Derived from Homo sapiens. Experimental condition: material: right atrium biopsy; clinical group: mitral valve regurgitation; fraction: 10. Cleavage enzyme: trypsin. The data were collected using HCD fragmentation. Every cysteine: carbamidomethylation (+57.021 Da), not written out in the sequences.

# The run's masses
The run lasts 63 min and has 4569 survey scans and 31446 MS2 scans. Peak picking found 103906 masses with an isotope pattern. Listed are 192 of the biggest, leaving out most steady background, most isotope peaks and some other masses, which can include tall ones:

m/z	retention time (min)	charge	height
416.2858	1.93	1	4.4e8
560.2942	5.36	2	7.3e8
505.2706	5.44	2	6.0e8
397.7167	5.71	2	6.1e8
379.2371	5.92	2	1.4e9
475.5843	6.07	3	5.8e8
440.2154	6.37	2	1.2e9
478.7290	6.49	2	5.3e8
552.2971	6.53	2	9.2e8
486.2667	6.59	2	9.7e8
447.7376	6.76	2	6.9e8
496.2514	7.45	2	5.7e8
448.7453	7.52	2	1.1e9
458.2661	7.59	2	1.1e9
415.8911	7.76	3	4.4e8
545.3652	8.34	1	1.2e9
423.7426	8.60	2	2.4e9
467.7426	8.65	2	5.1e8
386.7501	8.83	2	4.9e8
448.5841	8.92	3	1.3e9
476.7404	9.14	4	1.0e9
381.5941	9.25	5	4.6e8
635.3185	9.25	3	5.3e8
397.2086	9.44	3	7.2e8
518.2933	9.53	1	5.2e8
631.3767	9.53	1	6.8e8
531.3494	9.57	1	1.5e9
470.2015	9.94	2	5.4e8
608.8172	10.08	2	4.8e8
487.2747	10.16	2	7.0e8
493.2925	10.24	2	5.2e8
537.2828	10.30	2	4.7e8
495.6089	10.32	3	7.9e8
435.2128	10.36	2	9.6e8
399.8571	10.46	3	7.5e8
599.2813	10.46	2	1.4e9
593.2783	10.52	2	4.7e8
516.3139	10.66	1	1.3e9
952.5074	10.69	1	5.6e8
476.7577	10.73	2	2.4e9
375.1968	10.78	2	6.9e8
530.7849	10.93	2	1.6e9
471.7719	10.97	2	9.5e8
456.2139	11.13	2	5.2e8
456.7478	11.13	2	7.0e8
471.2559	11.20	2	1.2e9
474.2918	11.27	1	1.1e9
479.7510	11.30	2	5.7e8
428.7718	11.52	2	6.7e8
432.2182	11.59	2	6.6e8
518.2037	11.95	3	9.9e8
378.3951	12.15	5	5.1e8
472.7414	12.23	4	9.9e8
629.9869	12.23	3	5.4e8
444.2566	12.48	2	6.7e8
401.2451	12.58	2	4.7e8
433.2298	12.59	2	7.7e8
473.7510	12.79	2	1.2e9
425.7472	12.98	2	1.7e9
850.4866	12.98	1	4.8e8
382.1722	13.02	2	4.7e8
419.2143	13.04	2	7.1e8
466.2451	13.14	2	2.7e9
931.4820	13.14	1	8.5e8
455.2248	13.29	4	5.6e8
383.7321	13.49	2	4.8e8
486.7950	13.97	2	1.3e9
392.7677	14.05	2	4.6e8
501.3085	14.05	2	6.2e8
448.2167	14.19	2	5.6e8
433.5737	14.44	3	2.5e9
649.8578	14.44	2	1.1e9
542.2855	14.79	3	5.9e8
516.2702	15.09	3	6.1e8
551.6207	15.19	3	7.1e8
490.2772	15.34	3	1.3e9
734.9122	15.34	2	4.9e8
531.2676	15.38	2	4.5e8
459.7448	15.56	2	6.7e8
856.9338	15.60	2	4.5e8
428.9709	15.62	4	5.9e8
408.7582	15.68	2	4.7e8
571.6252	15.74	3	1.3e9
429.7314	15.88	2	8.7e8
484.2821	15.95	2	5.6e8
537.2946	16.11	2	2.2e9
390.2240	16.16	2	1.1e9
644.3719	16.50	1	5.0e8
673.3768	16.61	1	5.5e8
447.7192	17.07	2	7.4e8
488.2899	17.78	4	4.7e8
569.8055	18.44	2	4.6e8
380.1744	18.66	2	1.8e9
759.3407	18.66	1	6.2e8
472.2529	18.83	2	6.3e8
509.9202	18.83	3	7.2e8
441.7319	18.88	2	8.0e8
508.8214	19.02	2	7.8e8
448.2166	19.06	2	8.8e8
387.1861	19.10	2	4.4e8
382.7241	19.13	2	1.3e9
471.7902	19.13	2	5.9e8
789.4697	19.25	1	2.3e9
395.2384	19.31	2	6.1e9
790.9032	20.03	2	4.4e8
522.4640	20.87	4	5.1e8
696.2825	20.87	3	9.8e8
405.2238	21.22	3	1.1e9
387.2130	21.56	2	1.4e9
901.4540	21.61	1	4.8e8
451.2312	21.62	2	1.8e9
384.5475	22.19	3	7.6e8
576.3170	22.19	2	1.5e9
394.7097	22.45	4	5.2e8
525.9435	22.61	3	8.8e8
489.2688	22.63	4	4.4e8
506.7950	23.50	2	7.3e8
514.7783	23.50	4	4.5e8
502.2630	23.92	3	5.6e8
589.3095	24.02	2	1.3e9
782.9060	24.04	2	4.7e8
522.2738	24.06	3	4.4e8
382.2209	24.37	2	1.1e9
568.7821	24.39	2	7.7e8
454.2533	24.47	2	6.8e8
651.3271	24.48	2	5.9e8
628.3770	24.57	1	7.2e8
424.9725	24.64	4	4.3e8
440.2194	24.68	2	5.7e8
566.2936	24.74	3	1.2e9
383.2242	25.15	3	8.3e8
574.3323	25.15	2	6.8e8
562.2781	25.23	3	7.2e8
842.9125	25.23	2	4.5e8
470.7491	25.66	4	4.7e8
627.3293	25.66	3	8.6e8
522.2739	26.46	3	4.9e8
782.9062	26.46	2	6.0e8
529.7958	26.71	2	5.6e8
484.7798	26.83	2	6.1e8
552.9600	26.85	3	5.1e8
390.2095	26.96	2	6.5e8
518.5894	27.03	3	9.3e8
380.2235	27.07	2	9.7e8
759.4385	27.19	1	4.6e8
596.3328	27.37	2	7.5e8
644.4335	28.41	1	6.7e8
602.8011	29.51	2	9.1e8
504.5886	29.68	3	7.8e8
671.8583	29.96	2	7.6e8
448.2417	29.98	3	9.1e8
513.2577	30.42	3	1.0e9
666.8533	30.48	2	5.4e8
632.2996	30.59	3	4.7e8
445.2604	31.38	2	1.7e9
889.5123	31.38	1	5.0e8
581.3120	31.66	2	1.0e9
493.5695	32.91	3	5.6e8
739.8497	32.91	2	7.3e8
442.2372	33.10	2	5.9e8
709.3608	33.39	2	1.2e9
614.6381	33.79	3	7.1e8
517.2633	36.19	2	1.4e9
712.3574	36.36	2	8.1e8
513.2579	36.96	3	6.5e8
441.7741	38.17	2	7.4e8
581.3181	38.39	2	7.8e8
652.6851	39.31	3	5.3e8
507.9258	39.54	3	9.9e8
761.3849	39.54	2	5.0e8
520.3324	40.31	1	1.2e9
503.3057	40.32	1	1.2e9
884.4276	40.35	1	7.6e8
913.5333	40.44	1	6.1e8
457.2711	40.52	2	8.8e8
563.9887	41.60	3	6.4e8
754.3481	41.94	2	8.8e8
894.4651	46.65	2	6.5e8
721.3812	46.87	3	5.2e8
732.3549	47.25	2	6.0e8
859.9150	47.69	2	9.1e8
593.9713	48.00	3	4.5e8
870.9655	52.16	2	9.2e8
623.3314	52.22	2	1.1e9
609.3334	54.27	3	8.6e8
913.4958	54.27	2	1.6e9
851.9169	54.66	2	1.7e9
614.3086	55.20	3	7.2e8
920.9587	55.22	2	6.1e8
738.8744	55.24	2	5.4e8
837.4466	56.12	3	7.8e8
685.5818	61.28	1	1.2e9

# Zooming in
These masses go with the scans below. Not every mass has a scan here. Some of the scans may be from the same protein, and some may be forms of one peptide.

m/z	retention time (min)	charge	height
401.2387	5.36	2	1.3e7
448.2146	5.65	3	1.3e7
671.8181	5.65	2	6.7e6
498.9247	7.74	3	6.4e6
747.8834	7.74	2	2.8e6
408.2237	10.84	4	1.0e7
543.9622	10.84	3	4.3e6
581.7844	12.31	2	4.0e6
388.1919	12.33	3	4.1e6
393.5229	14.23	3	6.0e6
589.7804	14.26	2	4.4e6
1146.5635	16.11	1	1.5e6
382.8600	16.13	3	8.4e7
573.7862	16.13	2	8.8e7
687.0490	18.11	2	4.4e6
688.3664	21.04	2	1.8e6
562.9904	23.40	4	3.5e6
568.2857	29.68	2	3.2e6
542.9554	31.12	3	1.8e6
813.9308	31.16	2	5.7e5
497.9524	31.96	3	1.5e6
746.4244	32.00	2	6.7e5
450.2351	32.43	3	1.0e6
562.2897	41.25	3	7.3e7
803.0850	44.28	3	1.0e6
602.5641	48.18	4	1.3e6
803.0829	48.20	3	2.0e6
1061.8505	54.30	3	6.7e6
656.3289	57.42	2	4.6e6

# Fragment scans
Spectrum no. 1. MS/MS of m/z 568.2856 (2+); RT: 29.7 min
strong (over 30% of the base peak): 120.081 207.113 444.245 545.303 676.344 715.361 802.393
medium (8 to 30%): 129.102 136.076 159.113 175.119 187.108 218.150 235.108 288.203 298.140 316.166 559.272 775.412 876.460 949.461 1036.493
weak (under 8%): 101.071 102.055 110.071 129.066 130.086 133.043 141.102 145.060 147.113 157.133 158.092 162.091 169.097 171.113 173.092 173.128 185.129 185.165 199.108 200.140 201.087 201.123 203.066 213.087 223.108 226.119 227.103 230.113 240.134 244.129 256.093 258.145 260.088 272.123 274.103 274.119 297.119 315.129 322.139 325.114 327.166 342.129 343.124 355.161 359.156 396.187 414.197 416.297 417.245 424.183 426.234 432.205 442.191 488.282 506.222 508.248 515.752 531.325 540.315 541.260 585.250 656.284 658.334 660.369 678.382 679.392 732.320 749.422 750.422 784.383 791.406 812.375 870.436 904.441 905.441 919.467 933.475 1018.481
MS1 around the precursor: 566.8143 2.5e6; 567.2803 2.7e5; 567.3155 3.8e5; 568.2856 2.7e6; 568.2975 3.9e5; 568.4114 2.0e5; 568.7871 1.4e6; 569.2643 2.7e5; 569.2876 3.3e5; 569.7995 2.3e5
Candidates:
1. VSFSGVDPEAK (prob. 99%)
Source protein: T-box transcription factor TBX20 (TBX20, Q9UMR3)
Ion assignments: y1 147.11 | y2 218.15 | y4 444.25 | y5 559.27 | y6 658.33 | y7 715.36 | y8 802.39 | y9 949.46 | y10 1036.49 | b2 187.11 | y1-H2O 129.10 | y1-NH3 130.09 | y2-H2O 200.14 | y2-NH3 201.12 | y4-H2O 426.23 | y5-H2O 541.26 | y8-H2O 784.38 | y10-H2O 1018.48 | b2-H2O 169.10 | b3-H2O 316.17 | a2 159.11 | internal SG 145.06 | internal EA-CO 173.09 | internal PE-CO 199.11 | internal EA 201.09 | internal SF-CO 207.11 | internal DP 213.09 | internal SGV-H2O 226.12 | internal PE 227.10 | internal SF 235.11 | internal SGV 244.13 | internal GVD 272.12 | internal PEA 298.14 | internal SFS 322.14 | internal DPE 342.13 | internal SGVD 359.16 | imm(E) 102.06 | imm(F) 120.08

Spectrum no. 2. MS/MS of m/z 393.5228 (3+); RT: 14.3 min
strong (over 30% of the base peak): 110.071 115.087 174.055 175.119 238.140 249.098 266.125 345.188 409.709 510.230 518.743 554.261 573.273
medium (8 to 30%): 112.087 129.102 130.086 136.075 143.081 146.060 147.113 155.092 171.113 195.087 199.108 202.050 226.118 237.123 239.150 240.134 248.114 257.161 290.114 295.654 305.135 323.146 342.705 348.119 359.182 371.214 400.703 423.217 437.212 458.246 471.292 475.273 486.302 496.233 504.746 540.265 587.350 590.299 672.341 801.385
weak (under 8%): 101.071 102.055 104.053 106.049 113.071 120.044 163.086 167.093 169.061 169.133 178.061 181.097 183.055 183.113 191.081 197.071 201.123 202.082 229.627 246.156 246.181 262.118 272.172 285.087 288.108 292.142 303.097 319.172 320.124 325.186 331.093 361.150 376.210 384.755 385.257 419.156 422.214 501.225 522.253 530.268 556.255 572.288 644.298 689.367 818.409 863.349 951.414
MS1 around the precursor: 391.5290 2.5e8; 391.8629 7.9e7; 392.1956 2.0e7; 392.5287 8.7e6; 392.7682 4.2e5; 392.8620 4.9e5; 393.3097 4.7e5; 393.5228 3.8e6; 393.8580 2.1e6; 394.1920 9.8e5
Candidates:
1. AAW[Dioxidation]EVDSGRR (prob. 90%)
Source protein: Medium-chain specific acyl-CoA dehydrogenase, mitochondrial (ACADM, P11310)
Ion assignments: y1 175.12 | y4 475.27 | y4++ 238.14 | y5 590.30 | y5++ 295.65 | y6 689.37 | y6++ 345.19 | y7 818.41 | y7++ 409.71 | y8++ 518.74 | y9++ 554.26 | b2 143.08 | b3 361.15 | y3-NH3 371.21 | y4-NH3 458.25 | y4-NH3++ 229.63 | y5-H2O 572.29 | y5-NH3 573.27 | y6-NH3 672.34 | y7-NH3 801.39 | y7-H2O++ 400.70 | y8-NH3++ 510.23 | a2 115.09 | internal AW[Dioxidation]-CO 262.12 | internal AW[Dioxidation] 290.11 | internal W[Dioxidation]E-CO 320.12 | internal W[Dioxidation]E 348.12 | internal AW[Dioxidation]E 419.16 | imm(E) 102.06 | imm(R-NH3) 112.09

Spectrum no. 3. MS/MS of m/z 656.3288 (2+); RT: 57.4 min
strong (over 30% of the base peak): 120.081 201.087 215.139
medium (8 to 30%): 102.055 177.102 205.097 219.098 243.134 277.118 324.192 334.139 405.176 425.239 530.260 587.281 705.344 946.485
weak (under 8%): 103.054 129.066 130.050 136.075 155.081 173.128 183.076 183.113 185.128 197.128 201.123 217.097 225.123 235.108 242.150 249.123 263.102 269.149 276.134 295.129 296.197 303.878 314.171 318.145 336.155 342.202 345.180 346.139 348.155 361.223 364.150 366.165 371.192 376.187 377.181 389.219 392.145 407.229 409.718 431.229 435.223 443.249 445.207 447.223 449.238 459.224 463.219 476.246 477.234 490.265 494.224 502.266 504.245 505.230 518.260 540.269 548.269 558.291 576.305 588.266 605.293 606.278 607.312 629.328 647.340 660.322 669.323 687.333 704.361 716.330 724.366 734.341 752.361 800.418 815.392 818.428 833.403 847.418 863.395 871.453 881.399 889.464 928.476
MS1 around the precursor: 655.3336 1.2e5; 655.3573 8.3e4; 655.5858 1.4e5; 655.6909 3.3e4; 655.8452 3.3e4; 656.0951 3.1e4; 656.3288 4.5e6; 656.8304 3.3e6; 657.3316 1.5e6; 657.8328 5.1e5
Candidates:
1. EIVTN[Deamidated]FLAGFEA (prob. 98%)
Source protein: ATP synthase F(1) complex subunit alpha, mitochondrial (ATP5F1A, P25705)
Ion assignments: y2 219.10 | y3 366.17 | y5 494.22 | y6 607.31 | b2 243.13 | b3 342.20 | b4 443.25 | b6 705.34 | b7 818.43 | b8 889.46 | b9 946.49 | y2-H2O 201.09 | y3-H2O 348.16 | y4-H2O 405.18 | b2-H2O 225.12 | b3-H2O 324.19 | b4-H2O 425.24 | b5-H2O 540.27 | b6-H2O 687.33 | b7-H2O 800.42 | b8-H2O 871.45 | b9-H2O 928.48 | a1 102.06 | a2 215.14 | internal AG 129.07 | internal VT-CO 173.13 | internal GF-CO 177.10 | internal VT-H2O 183.11 | internal LA 185.13 | internal VT 201.12 | internal GF 205.10 | internal N[Deamidated]F-CO 235.11 | internal LAG 242.15 | internal FE-CO 249.12 | internal N[Deamidated]F 263.10 | internal AGF 276.13 | internal FE 277.12 | internal GFE 334.14 | internal TN[Deamidated]F-H2O 346.14 | internal TN[Deamidated]F 364.15 | internal N[Deamidated]FL 376.19 | internal FLAG 389.22 | internal N[Deamidated]FLA 447.22 | internal VTN[Deamidated]F 463.22 | internal TN[Deamidated]FL 477.23 | imm(F) 120.08

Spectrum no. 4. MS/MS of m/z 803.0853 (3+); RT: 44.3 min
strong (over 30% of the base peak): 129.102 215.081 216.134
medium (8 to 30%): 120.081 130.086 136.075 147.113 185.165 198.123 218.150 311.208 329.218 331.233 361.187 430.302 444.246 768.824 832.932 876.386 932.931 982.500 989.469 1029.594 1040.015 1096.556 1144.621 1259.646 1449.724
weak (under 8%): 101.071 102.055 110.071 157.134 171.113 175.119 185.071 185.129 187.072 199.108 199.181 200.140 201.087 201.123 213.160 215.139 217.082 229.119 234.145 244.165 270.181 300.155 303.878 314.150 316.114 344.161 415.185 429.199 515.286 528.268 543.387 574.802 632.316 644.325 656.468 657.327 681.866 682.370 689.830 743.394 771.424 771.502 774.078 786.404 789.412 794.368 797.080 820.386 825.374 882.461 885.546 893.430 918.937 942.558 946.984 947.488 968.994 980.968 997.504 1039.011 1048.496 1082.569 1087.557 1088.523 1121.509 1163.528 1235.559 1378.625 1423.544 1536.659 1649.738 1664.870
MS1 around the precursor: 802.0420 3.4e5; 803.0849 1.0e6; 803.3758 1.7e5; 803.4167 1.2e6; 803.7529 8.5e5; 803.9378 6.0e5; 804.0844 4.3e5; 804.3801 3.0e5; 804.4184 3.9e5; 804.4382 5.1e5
Candidates:
1. SKLDAEVSKW[Trp->Kynurenin]DDSGNDIIVLAK (prob. 90%)
Source protein: Catenin alpha-1 (CTNNA1, P35221)
Ion assignments: y1 147.11 | y2 218.15 | y3 331.23 | y4 430.30 | y5 543.39 | y6 656.47 | y7 771.50 | y8 885.55 | y9 942.56 | y10 1029.59 | y11 1144.62 | y12 1259.65 | y13 1449.72 | y14++ 789.41 | y15++ 832.93 | y16++ 882.46 | y17++ 946.98 | y18++ 982.50 | y19++ 1040.02 | y20++ 1096.56 | y21+++ 774.08 | b2 216.13 | b3 329.22 | b4 444.25 | b5 515.29 | b6 644.33 | b7 743.39 | b10++ 574.80 | b11++ 632.32 | b12++ 689.83 | b16++ 876.39 | b17++ 932.93 | b18++ 989.47 | b19++ 1039.01 | y1-H2O 129.10 | y1-NH3 130.09 | y2-H2O 200.14 | y2-NH3 201.12 | y20-H2O++ 1087.56 | b2-H2O 198.12 | b2-NH3 199.11 | b3-H2O 311.21 | b6-NH3++ 314.15 | b18-NH3++ 980.97 | precursor-H2O+++ 797.08 | internal LA-CO 157.13 | internal LA 185.13 | internal IV-CO 185.17 | internal DA 187.07 | internal AE 201.09 | internal IV 213.16 | internal LD 229.12 | internal LDA 300.16 | internal DAE 316.11 | internal DAEV 415.19 | internal LDAE 429.20 | imm(E) 102.06 | y17++ M+1 947.49

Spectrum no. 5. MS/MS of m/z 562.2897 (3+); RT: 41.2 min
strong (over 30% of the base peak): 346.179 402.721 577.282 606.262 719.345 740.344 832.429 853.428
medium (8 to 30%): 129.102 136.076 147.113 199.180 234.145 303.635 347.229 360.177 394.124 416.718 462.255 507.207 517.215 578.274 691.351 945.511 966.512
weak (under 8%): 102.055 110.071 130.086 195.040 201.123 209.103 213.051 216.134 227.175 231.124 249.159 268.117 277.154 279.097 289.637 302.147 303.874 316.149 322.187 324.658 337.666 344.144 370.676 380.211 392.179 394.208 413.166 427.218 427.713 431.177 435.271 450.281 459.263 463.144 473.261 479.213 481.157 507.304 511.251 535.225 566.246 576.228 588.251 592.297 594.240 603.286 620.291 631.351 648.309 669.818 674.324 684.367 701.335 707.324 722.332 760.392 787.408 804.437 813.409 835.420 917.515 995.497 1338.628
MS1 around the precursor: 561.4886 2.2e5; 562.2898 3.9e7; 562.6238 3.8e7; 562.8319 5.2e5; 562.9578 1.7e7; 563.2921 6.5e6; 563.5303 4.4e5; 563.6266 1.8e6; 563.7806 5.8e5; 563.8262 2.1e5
Candidates:
1. DN[Ammonia-loss]GKHALIIYDDLSK (prob. 70%)
Source protein: ATP synthase F(1) complex subunit alpha, mitochondrial (ATP5F1A, P25705), if the peptide is right
Ion assignments: y1 147.11 | y2 234.15 | y3 347.23 | y4 462.26 | y5 577.28 | y6 740.34 | y6++ 370.68 | y7 853.43 | y7++ 427.22 | y8 966.51 | b2 213.05 | b5 535.23 | b5++ 268.12 | b6 606.26 | b6++ 303.64 | b7 719.35 | b7++ 360.18 | b8 832.43 | b8++ 416.72 | b9 945.51 | b9++ 473.26 | b12 1338.63 | b12++ 669.82 | y1-H2O 129.10 | y1-NH3 130.09 | y2-H2O 216.13 | y6-H2O 722.33 | y7-H2O 835.42 | b2-H2O 195.04 | b5-H2O 517.22 | b6-H2O 588.25 | b7-H2O 701.34 | a7 691.35 | a8 804.44 | a9 917.52 | internal LI-CO 199.18 | internal LS 201.12 | internal HA 209.10 | internal LI 227.18 | internal IY-CO 249.16 | internal IY 277.15 | internal YD 279.10 | internal DLS 316.15 | internal HAL 322.19 | internal DDL 344.14 | internal IYD 392.18 | internal YDD 394.12 | internal DDLS 431.18 | internal HALI 435.27 | internal KHAL 450.28 | internal IYDD 507.21 | imm(H) 110.07 | imm(Y) 136.08

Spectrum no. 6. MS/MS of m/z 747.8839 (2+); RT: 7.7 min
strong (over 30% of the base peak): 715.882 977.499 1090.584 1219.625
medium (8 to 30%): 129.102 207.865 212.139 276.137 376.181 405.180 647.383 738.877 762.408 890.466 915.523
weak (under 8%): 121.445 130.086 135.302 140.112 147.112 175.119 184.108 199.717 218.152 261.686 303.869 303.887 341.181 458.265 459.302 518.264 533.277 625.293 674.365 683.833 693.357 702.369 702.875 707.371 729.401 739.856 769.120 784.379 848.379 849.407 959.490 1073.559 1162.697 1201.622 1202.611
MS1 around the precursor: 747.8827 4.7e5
Candidates:
1. M[Oxidation]KELSQDSTGRVK (prob. 99%)
Source protein: Spermine synthase (SMS, P52788)
Ion assignments: y1 147.11 | y4 459.30 | y6 647.38 | y7 762.41 | y8 890.47 | y9 977.50 | y10 1090.58 | y11 1219.63 | y12++ 674.37 | b2 276.14 | b3 405.18 | b4 518.26 | b7 848.38 | b11++ 625.29 | y1-H2O 129.10 | y1-NH3 130.09 | y9-H2O 959.49 | y10-NH3 1073.56 | y11-H2O 1201.62 | b2-CH4SO 212.14 | b3-CH4SO 341.18 | b7-CH4SO 784.38 | precursor-CH4SO++ 715.88 | precursor-H2O++ 738.88

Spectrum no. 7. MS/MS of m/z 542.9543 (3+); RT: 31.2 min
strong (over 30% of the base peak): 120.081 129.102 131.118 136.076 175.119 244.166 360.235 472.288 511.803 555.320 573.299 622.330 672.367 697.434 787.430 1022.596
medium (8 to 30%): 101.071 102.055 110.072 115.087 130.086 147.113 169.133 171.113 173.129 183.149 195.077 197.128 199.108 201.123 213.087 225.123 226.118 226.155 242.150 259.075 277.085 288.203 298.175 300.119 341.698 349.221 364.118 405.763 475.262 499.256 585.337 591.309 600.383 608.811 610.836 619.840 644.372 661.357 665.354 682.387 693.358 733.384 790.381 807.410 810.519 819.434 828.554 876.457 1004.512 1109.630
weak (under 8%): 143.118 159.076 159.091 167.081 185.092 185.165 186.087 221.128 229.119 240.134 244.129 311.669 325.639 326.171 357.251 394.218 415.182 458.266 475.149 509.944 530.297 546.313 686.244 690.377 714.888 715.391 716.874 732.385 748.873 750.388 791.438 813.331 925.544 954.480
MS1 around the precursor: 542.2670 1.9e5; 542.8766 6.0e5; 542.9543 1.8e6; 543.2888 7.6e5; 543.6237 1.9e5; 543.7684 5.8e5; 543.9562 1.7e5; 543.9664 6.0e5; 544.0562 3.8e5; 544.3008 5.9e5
Candidates:
1. LQM[Oxidation]ESPDLPKPLSR (prob. 99%)
Source protein: Cyclin-dependent kinase 18 (CDK18, Q07002)
Ion assignments: y1 175.12 | y4 472.29 | y5 600.38 | y6 697.43 | y6++ 349.22 | y7 810.52 | y7++ 405.76 | y8 925.54 | y9 1022.60 | y9++ 511.80 | y10 1109.63 | y10++ 555.32 | y11++ 619.84 | y12++ 693.36 | b2 242.15 | y10-H2O++ 546.31 | y11-H2O++ 610.84 | y12-CH4SO++ 661.36 | y13-NH3++ 748.87 | b2-NH3 225.12 | internal PLS 298.18 | internal SPD 300.12 | internal PDL 326.17 | internal M[Oxidation]ES 364.12 | imm(Q) 101.07 | imm(E) 102.06

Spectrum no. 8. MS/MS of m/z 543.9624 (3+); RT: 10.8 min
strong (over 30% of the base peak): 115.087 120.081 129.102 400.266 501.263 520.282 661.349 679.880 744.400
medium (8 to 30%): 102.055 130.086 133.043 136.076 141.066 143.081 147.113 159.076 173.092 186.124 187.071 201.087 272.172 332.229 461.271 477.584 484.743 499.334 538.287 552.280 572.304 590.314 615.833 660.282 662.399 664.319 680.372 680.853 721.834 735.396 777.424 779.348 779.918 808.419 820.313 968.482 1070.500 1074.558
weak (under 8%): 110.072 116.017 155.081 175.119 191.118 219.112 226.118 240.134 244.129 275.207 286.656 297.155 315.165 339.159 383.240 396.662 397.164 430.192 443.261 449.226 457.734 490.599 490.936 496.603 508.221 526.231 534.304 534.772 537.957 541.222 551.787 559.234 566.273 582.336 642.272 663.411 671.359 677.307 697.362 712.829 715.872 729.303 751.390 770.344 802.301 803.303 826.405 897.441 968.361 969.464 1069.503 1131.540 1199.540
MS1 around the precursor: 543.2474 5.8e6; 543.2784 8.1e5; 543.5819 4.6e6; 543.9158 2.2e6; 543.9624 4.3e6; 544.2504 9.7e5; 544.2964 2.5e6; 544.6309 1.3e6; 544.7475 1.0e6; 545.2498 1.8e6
Candidates:
1. AAEKRPAEDYVPRK (prob. 99%)
Source protein: Transcription elongation factor A protein-like 3 (TCEAL3, Q969E4) (or a close relative)
Ion assignments: y1 147.11 | y3 400.27 | y4 499.33 | y5 662.40 | y6 777.42 | y9 1074.56 | y10++ 615.83 | y11++ 679.88 | y12++ 744.40 | y12+++ 496.60 | y13++ 779.92 | y13+++ 520.28 | b2 143.08 | b9 968.48 | b9++ 484.74 | b10 1131.54 | b10++ 566.27 | y1-H2O 129.10 | y1-NH3 130.09 | y3-NH3 383.24 | y12-H2O++ 735.40 | a2 115.09 | a3 244.13 | precursor-H2O+++ 537.96 | precursor-NH3+++ 538.29 | imm(E) 102.06 | imm(Y) 136.08
Likely interfering peptide: ADDKETCFAEEGKK (3+, m/z 543.25): b2 187.07 | y2 275.21 | y3 332.23 | b4 430.19 | y4 461.27 | b5 559.23 | y5 590.31 | b6 660.28 | y6 661.35 | y7 808.42 | b7 820.31 | y9 1069.50

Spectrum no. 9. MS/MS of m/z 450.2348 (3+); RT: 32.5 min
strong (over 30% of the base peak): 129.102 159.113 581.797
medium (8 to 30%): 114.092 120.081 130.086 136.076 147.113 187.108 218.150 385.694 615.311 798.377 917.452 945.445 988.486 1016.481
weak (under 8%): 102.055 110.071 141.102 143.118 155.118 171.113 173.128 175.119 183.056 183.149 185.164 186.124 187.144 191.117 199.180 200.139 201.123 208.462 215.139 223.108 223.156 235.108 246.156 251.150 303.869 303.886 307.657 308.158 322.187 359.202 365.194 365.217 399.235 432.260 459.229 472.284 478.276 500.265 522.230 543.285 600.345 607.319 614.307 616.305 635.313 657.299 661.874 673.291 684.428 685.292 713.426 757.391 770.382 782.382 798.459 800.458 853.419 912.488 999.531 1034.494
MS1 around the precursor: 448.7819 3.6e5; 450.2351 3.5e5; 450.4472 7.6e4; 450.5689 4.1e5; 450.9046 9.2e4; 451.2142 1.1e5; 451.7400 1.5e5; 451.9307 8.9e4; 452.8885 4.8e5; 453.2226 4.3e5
Candidates:
1. SVYSDRYIFAK (prob. 99%)
Source protein: Deoxyguanosine kinase, mitochondrial (DGUOK, Q16854)
Ion assignments: y1 147.11 | y2 218.15 | y3 365.22 | y6++ 399.24 | y7 912.49 | y8 999.53 | y8++ 500.27 | y9++ 581.80 | b2 187.11 | y1-H2O 129.10 | y1-NH3 130.09 | y2-H2O 200.14 | y2-NH3 201.12 | a2 159.11 | internal YSDR 522.23 | imm(F) 120.08 | imm(Y) 136.08

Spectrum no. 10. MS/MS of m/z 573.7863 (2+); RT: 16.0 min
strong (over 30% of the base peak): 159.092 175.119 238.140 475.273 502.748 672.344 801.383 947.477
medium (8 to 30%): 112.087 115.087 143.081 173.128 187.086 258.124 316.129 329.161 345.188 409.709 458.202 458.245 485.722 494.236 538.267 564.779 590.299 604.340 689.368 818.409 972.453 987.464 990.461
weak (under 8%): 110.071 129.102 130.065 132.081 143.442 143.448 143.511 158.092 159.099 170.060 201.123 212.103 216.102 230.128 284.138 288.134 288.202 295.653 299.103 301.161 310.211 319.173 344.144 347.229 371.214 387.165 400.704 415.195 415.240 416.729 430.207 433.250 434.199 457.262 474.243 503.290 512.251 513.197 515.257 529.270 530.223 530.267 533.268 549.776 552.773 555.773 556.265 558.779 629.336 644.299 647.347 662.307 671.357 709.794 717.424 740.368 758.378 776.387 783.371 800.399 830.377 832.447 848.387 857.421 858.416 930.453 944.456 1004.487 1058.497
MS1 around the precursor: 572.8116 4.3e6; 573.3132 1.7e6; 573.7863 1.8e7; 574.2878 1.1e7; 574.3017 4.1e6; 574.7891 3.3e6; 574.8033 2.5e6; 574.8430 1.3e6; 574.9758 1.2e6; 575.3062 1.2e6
Against scan 2, the neutral mass is about 31.99 Da lighter. The peaks in common include that scan's y1, y4, y5, y5++, y6, y6++, y7 and y7++. Moved by the same mass, divided by the ion's charge: scan 2's b3 to 329.16, y8++ to 502.75, y9++ to 538.27.
Candidates:
1. AAWEVDSGRR (prob. 99%)
Source protein: Medium-chain specific acyl-CoA dehydrogenase, mitochondrial (ACADM, P11310)
Ion assignments: y1 175.12 | y4 475.27 | y5 590.30 | y5++ 295.65 | y6 689.37 | y6++ 345.19 | y7 818.41 | y7++ 409.71 | y8 1004.49 | y8++ 502.75 | y9++ 538.27 | b2 143.08 | b3 329.16 | b4 458.20 | b9 972.45 | y1-NH3 158.09 | y3-NH3 371.21 | y4-H2O 457.26 | y4-NH3 458.25 | y6-H2O 671.36 | y6-NH3 672.34 | y7-H2O 800.40 | y7-NH3 801.38 | y7-H2O++ 400.70 | y8-NH3 987.46 | y8-NH3++ 494.24 | y9-NH3 1058.50 | a2 115.09 | a4 430.21 | a9 944.46 | precursor-H2O++ 564.78 | internal AW-CO 230.13 | internal AW 258.12 | internal WE-CO 288.13 | internal SGR 301.16 | internal WE 316.13 | internal EVD 344.14 | internal AWE 387.17 | internal WEV 415.20 | internal WEVD 530.22 | imm(R-NH3) 112.09 | imm(W) 159.09

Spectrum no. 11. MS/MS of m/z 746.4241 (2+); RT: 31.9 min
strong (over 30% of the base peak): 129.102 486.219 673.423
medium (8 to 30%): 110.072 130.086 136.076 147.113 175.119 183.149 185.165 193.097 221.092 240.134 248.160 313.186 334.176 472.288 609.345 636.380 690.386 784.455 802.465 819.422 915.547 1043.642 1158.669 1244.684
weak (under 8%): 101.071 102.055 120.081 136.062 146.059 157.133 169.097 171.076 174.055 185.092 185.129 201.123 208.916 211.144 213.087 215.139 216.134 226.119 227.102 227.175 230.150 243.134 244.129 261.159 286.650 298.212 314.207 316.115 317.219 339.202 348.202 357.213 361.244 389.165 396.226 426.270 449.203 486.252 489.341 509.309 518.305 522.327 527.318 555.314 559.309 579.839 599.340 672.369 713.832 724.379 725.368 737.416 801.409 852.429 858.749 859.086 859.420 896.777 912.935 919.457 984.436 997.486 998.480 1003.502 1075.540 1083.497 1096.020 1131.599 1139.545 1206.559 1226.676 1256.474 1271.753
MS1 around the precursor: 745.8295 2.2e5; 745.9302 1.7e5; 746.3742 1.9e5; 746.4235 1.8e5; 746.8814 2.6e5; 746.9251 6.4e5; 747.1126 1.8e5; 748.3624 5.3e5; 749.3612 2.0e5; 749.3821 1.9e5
Candidates:
1. GYLDKLEPSKITK (prob. 99%)
Source protein: ATP synthase F(1) complex subunit alpha, mitochondrial (ATP5F1A, P25705)
Ion assignments: y1 147.11 | y2 248.16 | y3 361.24 | y4 489.34 | y6 673.42 | y7 802.47 | y8 915.55 | y9 1043.64 | y9++ 522.33 | y10 1158.67 | y10++ 579.84 | y11 1271.75 | y11++ 636.38 | b2 221.09 | b3 334.18 | b4 449.20 | b6 690.39 | b7 819.42 | b9 1003.50 | b10 1131.60 | b11 1244.68 | y1-H2O 129.10 | y1-NH3 130.09 | y2-H2O 230.15 | y7-H2O 784.46 | b6-H2O 672.37 | b7-H2O 801.41 | b11-H2O 1226.68 | a2 193.10 | precursor-H2O++ 737.42 | internal PS 185.09 | internal IT 215.14 | internal SK 216.13 | internal EP 227.10 | internal LE 243.13 | internal DK 244.13 | internal PSK 313.19 | internal LDK 357.21 | internal PSKI 426.27 | internal DKLE 486.25 | internal PSKIT 527.32 | imm(E) 102.06 | imm(Y) 136.08

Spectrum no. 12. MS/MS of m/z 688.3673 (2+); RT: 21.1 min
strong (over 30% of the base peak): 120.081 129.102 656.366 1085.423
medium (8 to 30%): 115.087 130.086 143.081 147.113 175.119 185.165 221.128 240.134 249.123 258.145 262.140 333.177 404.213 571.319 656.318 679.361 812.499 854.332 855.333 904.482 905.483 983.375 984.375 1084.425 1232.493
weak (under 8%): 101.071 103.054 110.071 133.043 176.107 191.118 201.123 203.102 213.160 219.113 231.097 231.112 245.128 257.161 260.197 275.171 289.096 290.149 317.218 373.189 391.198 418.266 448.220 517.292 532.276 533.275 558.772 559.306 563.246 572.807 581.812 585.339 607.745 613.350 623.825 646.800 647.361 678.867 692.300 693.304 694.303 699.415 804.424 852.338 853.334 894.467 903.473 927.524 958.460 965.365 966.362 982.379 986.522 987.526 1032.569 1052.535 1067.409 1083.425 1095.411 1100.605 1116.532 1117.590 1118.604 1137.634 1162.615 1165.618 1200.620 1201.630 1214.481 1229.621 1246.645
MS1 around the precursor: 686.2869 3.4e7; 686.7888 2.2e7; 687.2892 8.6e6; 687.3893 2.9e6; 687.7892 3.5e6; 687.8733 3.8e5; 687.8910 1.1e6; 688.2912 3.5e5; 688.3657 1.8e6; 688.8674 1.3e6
Candidates:
1. ISVREPM[Oxidation]Q[Deamidated]TGIK (prob. 70%)
Source protein: ATP synthase F(1) complex subunit alpha, mitochondrial (ATP5F1A, P25705), if the peptide is right
Ion assignments: y1 147.11 | y2 260.20 | y3 317.22 | y4 418.27 | b2 201.12 | b5 585.34 | b8 958.46 | b10 1116.53 | b10++ 558.77 | b11 1229.62 | y1-H2O 129.10 | y1-NH3 130.09 | b8-CH4SO 894.47 | b10-CH4SO 1052.54 | b11-CH4SO 1165.62 | a11 1201.63 | precursor-CH4SO++ 656.37 | precursor-H2O++ 679.36

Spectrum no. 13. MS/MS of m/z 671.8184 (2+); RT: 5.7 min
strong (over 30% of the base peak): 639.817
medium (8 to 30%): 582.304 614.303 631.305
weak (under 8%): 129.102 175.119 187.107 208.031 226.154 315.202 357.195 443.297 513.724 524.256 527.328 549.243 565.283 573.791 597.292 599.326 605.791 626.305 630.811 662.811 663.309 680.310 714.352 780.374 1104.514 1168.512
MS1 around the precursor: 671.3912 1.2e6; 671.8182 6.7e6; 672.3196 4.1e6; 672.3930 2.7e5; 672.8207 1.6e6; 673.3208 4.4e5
Candidates:
1. DVGHRDQM[Oxidation]AAAR (prob. 99%)
Source protein: Catenin alpha-1 (CTNNA1, P35221)
Ion assignments: y1 175.12 | y11++ 614.30 | b5 565.28 | b6 680.31 | b9++ 513.72 | b10++ 549.24 | b11 1168.51 | y6-CH4SO 599.33 | y7-CH4SO 714.35 | y11-CH4SO++ 582.30 | y11-NH3++ 605.79 | b11-CH4SO 1104.51 | a2 187.11 | precursor-CH4SO++ 639.82 | precursor-H2O++ 662.81 | precursor-NH3++ 663.31

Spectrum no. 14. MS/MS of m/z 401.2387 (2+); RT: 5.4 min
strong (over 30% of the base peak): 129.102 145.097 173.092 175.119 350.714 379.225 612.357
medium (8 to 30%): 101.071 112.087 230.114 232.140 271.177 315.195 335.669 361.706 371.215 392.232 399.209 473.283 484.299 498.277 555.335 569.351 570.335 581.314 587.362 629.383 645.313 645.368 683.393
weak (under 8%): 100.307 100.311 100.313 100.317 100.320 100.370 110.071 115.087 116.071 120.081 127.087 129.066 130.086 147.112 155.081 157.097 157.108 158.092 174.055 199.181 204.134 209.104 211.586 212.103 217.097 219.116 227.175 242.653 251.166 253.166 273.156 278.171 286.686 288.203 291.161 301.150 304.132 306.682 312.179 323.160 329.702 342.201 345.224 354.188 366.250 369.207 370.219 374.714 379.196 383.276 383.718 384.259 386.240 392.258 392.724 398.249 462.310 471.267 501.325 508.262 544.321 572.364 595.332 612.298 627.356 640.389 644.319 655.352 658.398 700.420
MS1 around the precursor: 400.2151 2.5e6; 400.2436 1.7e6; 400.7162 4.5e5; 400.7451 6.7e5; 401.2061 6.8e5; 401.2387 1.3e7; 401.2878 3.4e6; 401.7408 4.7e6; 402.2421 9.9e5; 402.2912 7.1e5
Candidates:
1. TAGAIRGR (prob. 99%)
Source protein: Catenin alpha-1 (CTNNA1, P35221) (or a close relative)
Ion assignments: y1 175.12 | y2 232.14 | y4 501.33 | y4++ 251.17 | y5 572.36 | y5++ 286.69 | y6 629.38 | y6++ 315.20 | y7 700.42 | y7++ 350.71 | b2 173.09 | b3 230.11 | b4 301.15 | b6 570.34 | b7 627.36 | y1-H2O 157.11 | y1-NH3 158.09 | y3-NH3 371.22 | y4-NH3 484.30 | y4-NH3++ 242.65 | y5-NH3 555.34 | y5-NH3++ 278.17 | y6-NH3 612.36 | y6-NH3++ 306.68 | y7-NH3 683.39 | y7-NH3++ 342.20 | b2-H2O 155.08 | b3-H2O 212.10 | a2 145.10 | a4 273.16 | precursor-H2O++ 392.23 | precursor-NH3++ 392.72 | internal AG-CO 101.07 | internal AG 129.07 | internal GAIR 398.25 | imm(R-NH3) 112.09

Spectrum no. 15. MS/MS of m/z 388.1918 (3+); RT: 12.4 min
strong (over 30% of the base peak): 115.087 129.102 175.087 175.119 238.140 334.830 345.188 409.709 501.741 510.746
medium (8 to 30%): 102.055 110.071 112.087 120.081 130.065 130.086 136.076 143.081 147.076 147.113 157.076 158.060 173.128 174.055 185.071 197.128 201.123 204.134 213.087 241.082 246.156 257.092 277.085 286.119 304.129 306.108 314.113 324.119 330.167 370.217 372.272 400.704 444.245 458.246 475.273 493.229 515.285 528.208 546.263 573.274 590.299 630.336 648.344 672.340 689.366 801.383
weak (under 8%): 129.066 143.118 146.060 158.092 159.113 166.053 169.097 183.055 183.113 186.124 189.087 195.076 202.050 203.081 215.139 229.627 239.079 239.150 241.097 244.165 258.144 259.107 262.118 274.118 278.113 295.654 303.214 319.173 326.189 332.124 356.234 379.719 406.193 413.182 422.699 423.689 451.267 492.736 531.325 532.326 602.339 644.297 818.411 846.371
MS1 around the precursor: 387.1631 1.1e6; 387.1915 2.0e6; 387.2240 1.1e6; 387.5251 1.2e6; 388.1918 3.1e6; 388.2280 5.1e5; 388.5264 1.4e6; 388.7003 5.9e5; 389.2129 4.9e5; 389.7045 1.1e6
Relative to scan 10, the neutral mass is about 16.00 Da heavier. The peaks in common include scan 10's y1, y4, y5, y5++, y6, y6++, y7 and y7++. Shifted by that mass, divided by the ion's charge: that scan's y8++ to 510.75, y9++ to 546.26.
Candidates:
1. AAW[Oxidation]EVDSGRR (prob. 90%)
Source protein: Medium-chain specific acyl-CoA dehydrogenase, mitochondrial (ACADM, P11310)
Ion assignments: y1 175.12 | y4 475.27 | y4++ 238.14 | y5 590.30 | y5++ 295.65 | y6 689.37 | y6++ 345.19 | y7 818.41 | y7++ 409.71 | y8++ 510.75 | y9++ 546.26 | b2 143.08 | y1-NH3 158.09 | y4-NH3 458.25 | y4-NH3++ 229.63 | y6-NH3 672.34 | y7-NH3 801.38 | y7-H2O++ 400.70 | y8-H2O++ 501.74 | a2 115.09 | internal AW[Oxidation] 274.12 | internal W[Oxidation]E-CO 304.13 | internal W[Oxidation]E-H2O 314.11 | internal W[Oxidation]E 332.12 | imm(E) 102.06 | imm(R-NH3) 112.09

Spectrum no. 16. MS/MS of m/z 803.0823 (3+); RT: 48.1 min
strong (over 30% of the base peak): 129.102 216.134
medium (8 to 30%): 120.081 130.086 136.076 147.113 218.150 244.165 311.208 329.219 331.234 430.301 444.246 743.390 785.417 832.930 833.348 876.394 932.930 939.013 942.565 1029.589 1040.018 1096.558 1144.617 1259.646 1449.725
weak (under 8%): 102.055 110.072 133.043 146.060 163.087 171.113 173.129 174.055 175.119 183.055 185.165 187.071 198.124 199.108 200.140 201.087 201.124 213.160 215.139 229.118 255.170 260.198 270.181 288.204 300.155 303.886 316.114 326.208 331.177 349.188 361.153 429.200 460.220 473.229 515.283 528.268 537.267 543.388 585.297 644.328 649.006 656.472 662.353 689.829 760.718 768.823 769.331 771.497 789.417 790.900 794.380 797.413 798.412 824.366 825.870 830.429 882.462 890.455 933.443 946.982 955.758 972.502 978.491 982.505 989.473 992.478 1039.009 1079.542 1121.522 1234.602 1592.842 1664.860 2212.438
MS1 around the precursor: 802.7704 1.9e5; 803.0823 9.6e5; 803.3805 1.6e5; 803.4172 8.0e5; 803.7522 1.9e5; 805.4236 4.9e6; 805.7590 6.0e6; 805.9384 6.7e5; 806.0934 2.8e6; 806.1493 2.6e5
The same precursor as scan 4, but 4 min later. Recurring here: that scan's y13, y14++, y15++, y16++, y17++, y18++, y19++ and y20++.
Candidates:
1. SKLDAEVSKW[Trp->Kynurenin]DDSGNDIIVLAK (prob. 90%)
Source protein: Catenin alpha-1 (CTNNA1, P35221)
Ion assignments: y1 147.11 | y2 218.15 | y3 331.23 | y4 430.30 | y5 543.39 | y6 656.47 | y7 771.50 | y9 942.57 | y10 1029.59 | y11 1144.62 | y12 1259.65 | y13 1449.73 | y14++ 789.42 | y15 1664.86 | y15++ 832.93 | y16++ 882.46 | y17++ 946.98 | y18++ 982.51 | y19++ 1040.02 | y20++ 1096.56 | b2 216.13 | b3 329.22 | b4 444.25 | b5 515.28 | b6 644.33 | b7 743.39 | b8 830.43 | b12++ 689.83 | b16++ 876.39 | b17++ 932.93 | b18++ 989.47 | b19++ 1039.01 | y1-H2O 129.10 | y1-NH3 130.09 | y2-H2O 200.14 | y2-NH3 201.12 | b2-H2O 198.12 | b2-NH3 199.11 | b3-H2O 311.21 | precursor-NH3+++ 797.41 | internal IV-CO 185.17 | internal DA 187.07 | internal AE 201.09 | internal IV 213.16 | internal LD 229.12 | internal LDA 300.16 | internal DAE 316.11 | internal LDAE 429.20 | imm(E) 102.06

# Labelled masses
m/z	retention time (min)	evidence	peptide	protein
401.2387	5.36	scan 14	TAGAIRGR	CTNNA1 (or a close relative)
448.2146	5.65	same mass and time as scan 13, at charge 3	DVGHRDQM[Oxidation]AAAR	CTNNA1
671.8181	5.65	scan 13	DVGHRDQM[Oxidation]AAAR	CTNNA1
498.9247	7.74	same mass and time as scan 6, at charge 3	M[Oxidation]KELSQDSTGRVK	SMS
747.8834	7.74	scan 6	M[Oxidation]KELSQDSTGRVK	SMS
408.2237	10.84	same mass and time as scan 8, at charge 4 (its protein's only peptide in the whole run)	AAEKRPAEDYVPRK	TCEAL3 (or a close relative) (rests on one peptide)
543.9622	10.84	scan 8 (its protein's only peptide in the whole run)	AAEKRPAEDYVPRK	TCEAL3 (or a close relative) (rests on one peptide)
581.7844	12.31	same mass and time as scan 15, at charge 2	AAW[Oxidation]EVDSGRR	ACADM
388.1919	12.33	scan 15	AAW[Oxidation]EVDSGRR	ACADM
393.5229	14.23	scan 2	AAW[Dioxidation]EVDSGRR	ACADM
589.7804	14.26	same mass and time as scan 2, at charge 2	AAW[Dioxidation]EVDSGRR	ACADM
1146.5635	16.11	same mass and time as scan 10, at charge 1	AAWEVDSGRR	ACADM
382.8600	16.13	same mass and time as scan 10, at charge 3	AAWEVDSGRR	ACADM
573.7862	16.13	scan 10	AAWEVDSGRR	ACADM
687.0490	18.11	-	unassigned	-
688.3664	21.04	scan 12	ISVREPM[Oxidation]Q[Deamidated]TGIK (uncertain)	ATP5F1A, if the peptide is right
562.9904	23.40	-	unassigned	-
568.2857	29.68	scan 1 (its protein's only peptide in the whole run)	VSFSGVDPEAK	TBX20 (rests on one peptide)
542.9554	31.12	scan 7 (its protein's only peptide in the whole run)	LQM[Oxidation]ESPDLPKPLSR	CDK18 (rests on one peptide)
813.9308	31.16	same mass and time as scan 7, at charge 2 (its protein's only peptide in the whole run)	LQM[Oxidation]ESPDLPKPLSR	CDK18 (rests on one peptide)
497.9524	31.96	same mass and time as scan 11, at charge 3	GYLDKLEPSKITK	ATP5F1A
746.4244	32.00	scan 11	GYLDKLEPSKITK	ATP5F1A
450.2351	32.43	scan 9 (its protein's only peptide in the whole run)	SVYSDRYIFAK	DGUOK (rests on one peptide)
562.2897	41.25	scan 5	DN[Ammonia-loss]GKHALIIYDDLSK (uncertain)	ATP5F1A, if the peptide is right
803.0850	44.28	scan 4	SKLDAEVSKW[Trp->Kynurenin]DDSGNDIIVLAK	CTNNA1
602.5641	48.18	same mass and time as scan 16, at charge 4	SKLDAEVSKW[Trp->Kynurenin]DDSGNDIIVLAK	CTNNA1
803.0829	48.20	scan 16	SKLDAEVSKW[Trp->Kynurenin]DDSGNDIIVLAK	CTNNA1
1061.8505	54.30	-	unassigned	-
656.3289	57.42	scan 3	EIVTN[Deamidated]FLAGFEA	ATP5F1A

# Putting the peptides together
- Scans 3 and 11: 2 peptides of ATP synthase F(1) complex subunit alpha, mitochondrial (ATP5F1A, P25705). These scans cover residues 494-506 and 542-553 of its 553 residues. Scans 5 and 12 may belong here too.
- Scans 4, 13, 14 and 16: 3 peptides of Catenin alpha-1 (CTNNA1, P35221). These scans cover residues 200-211, 541-548 and 696-717 of its 906 residues. 1 of the peptides could also come from a close relative.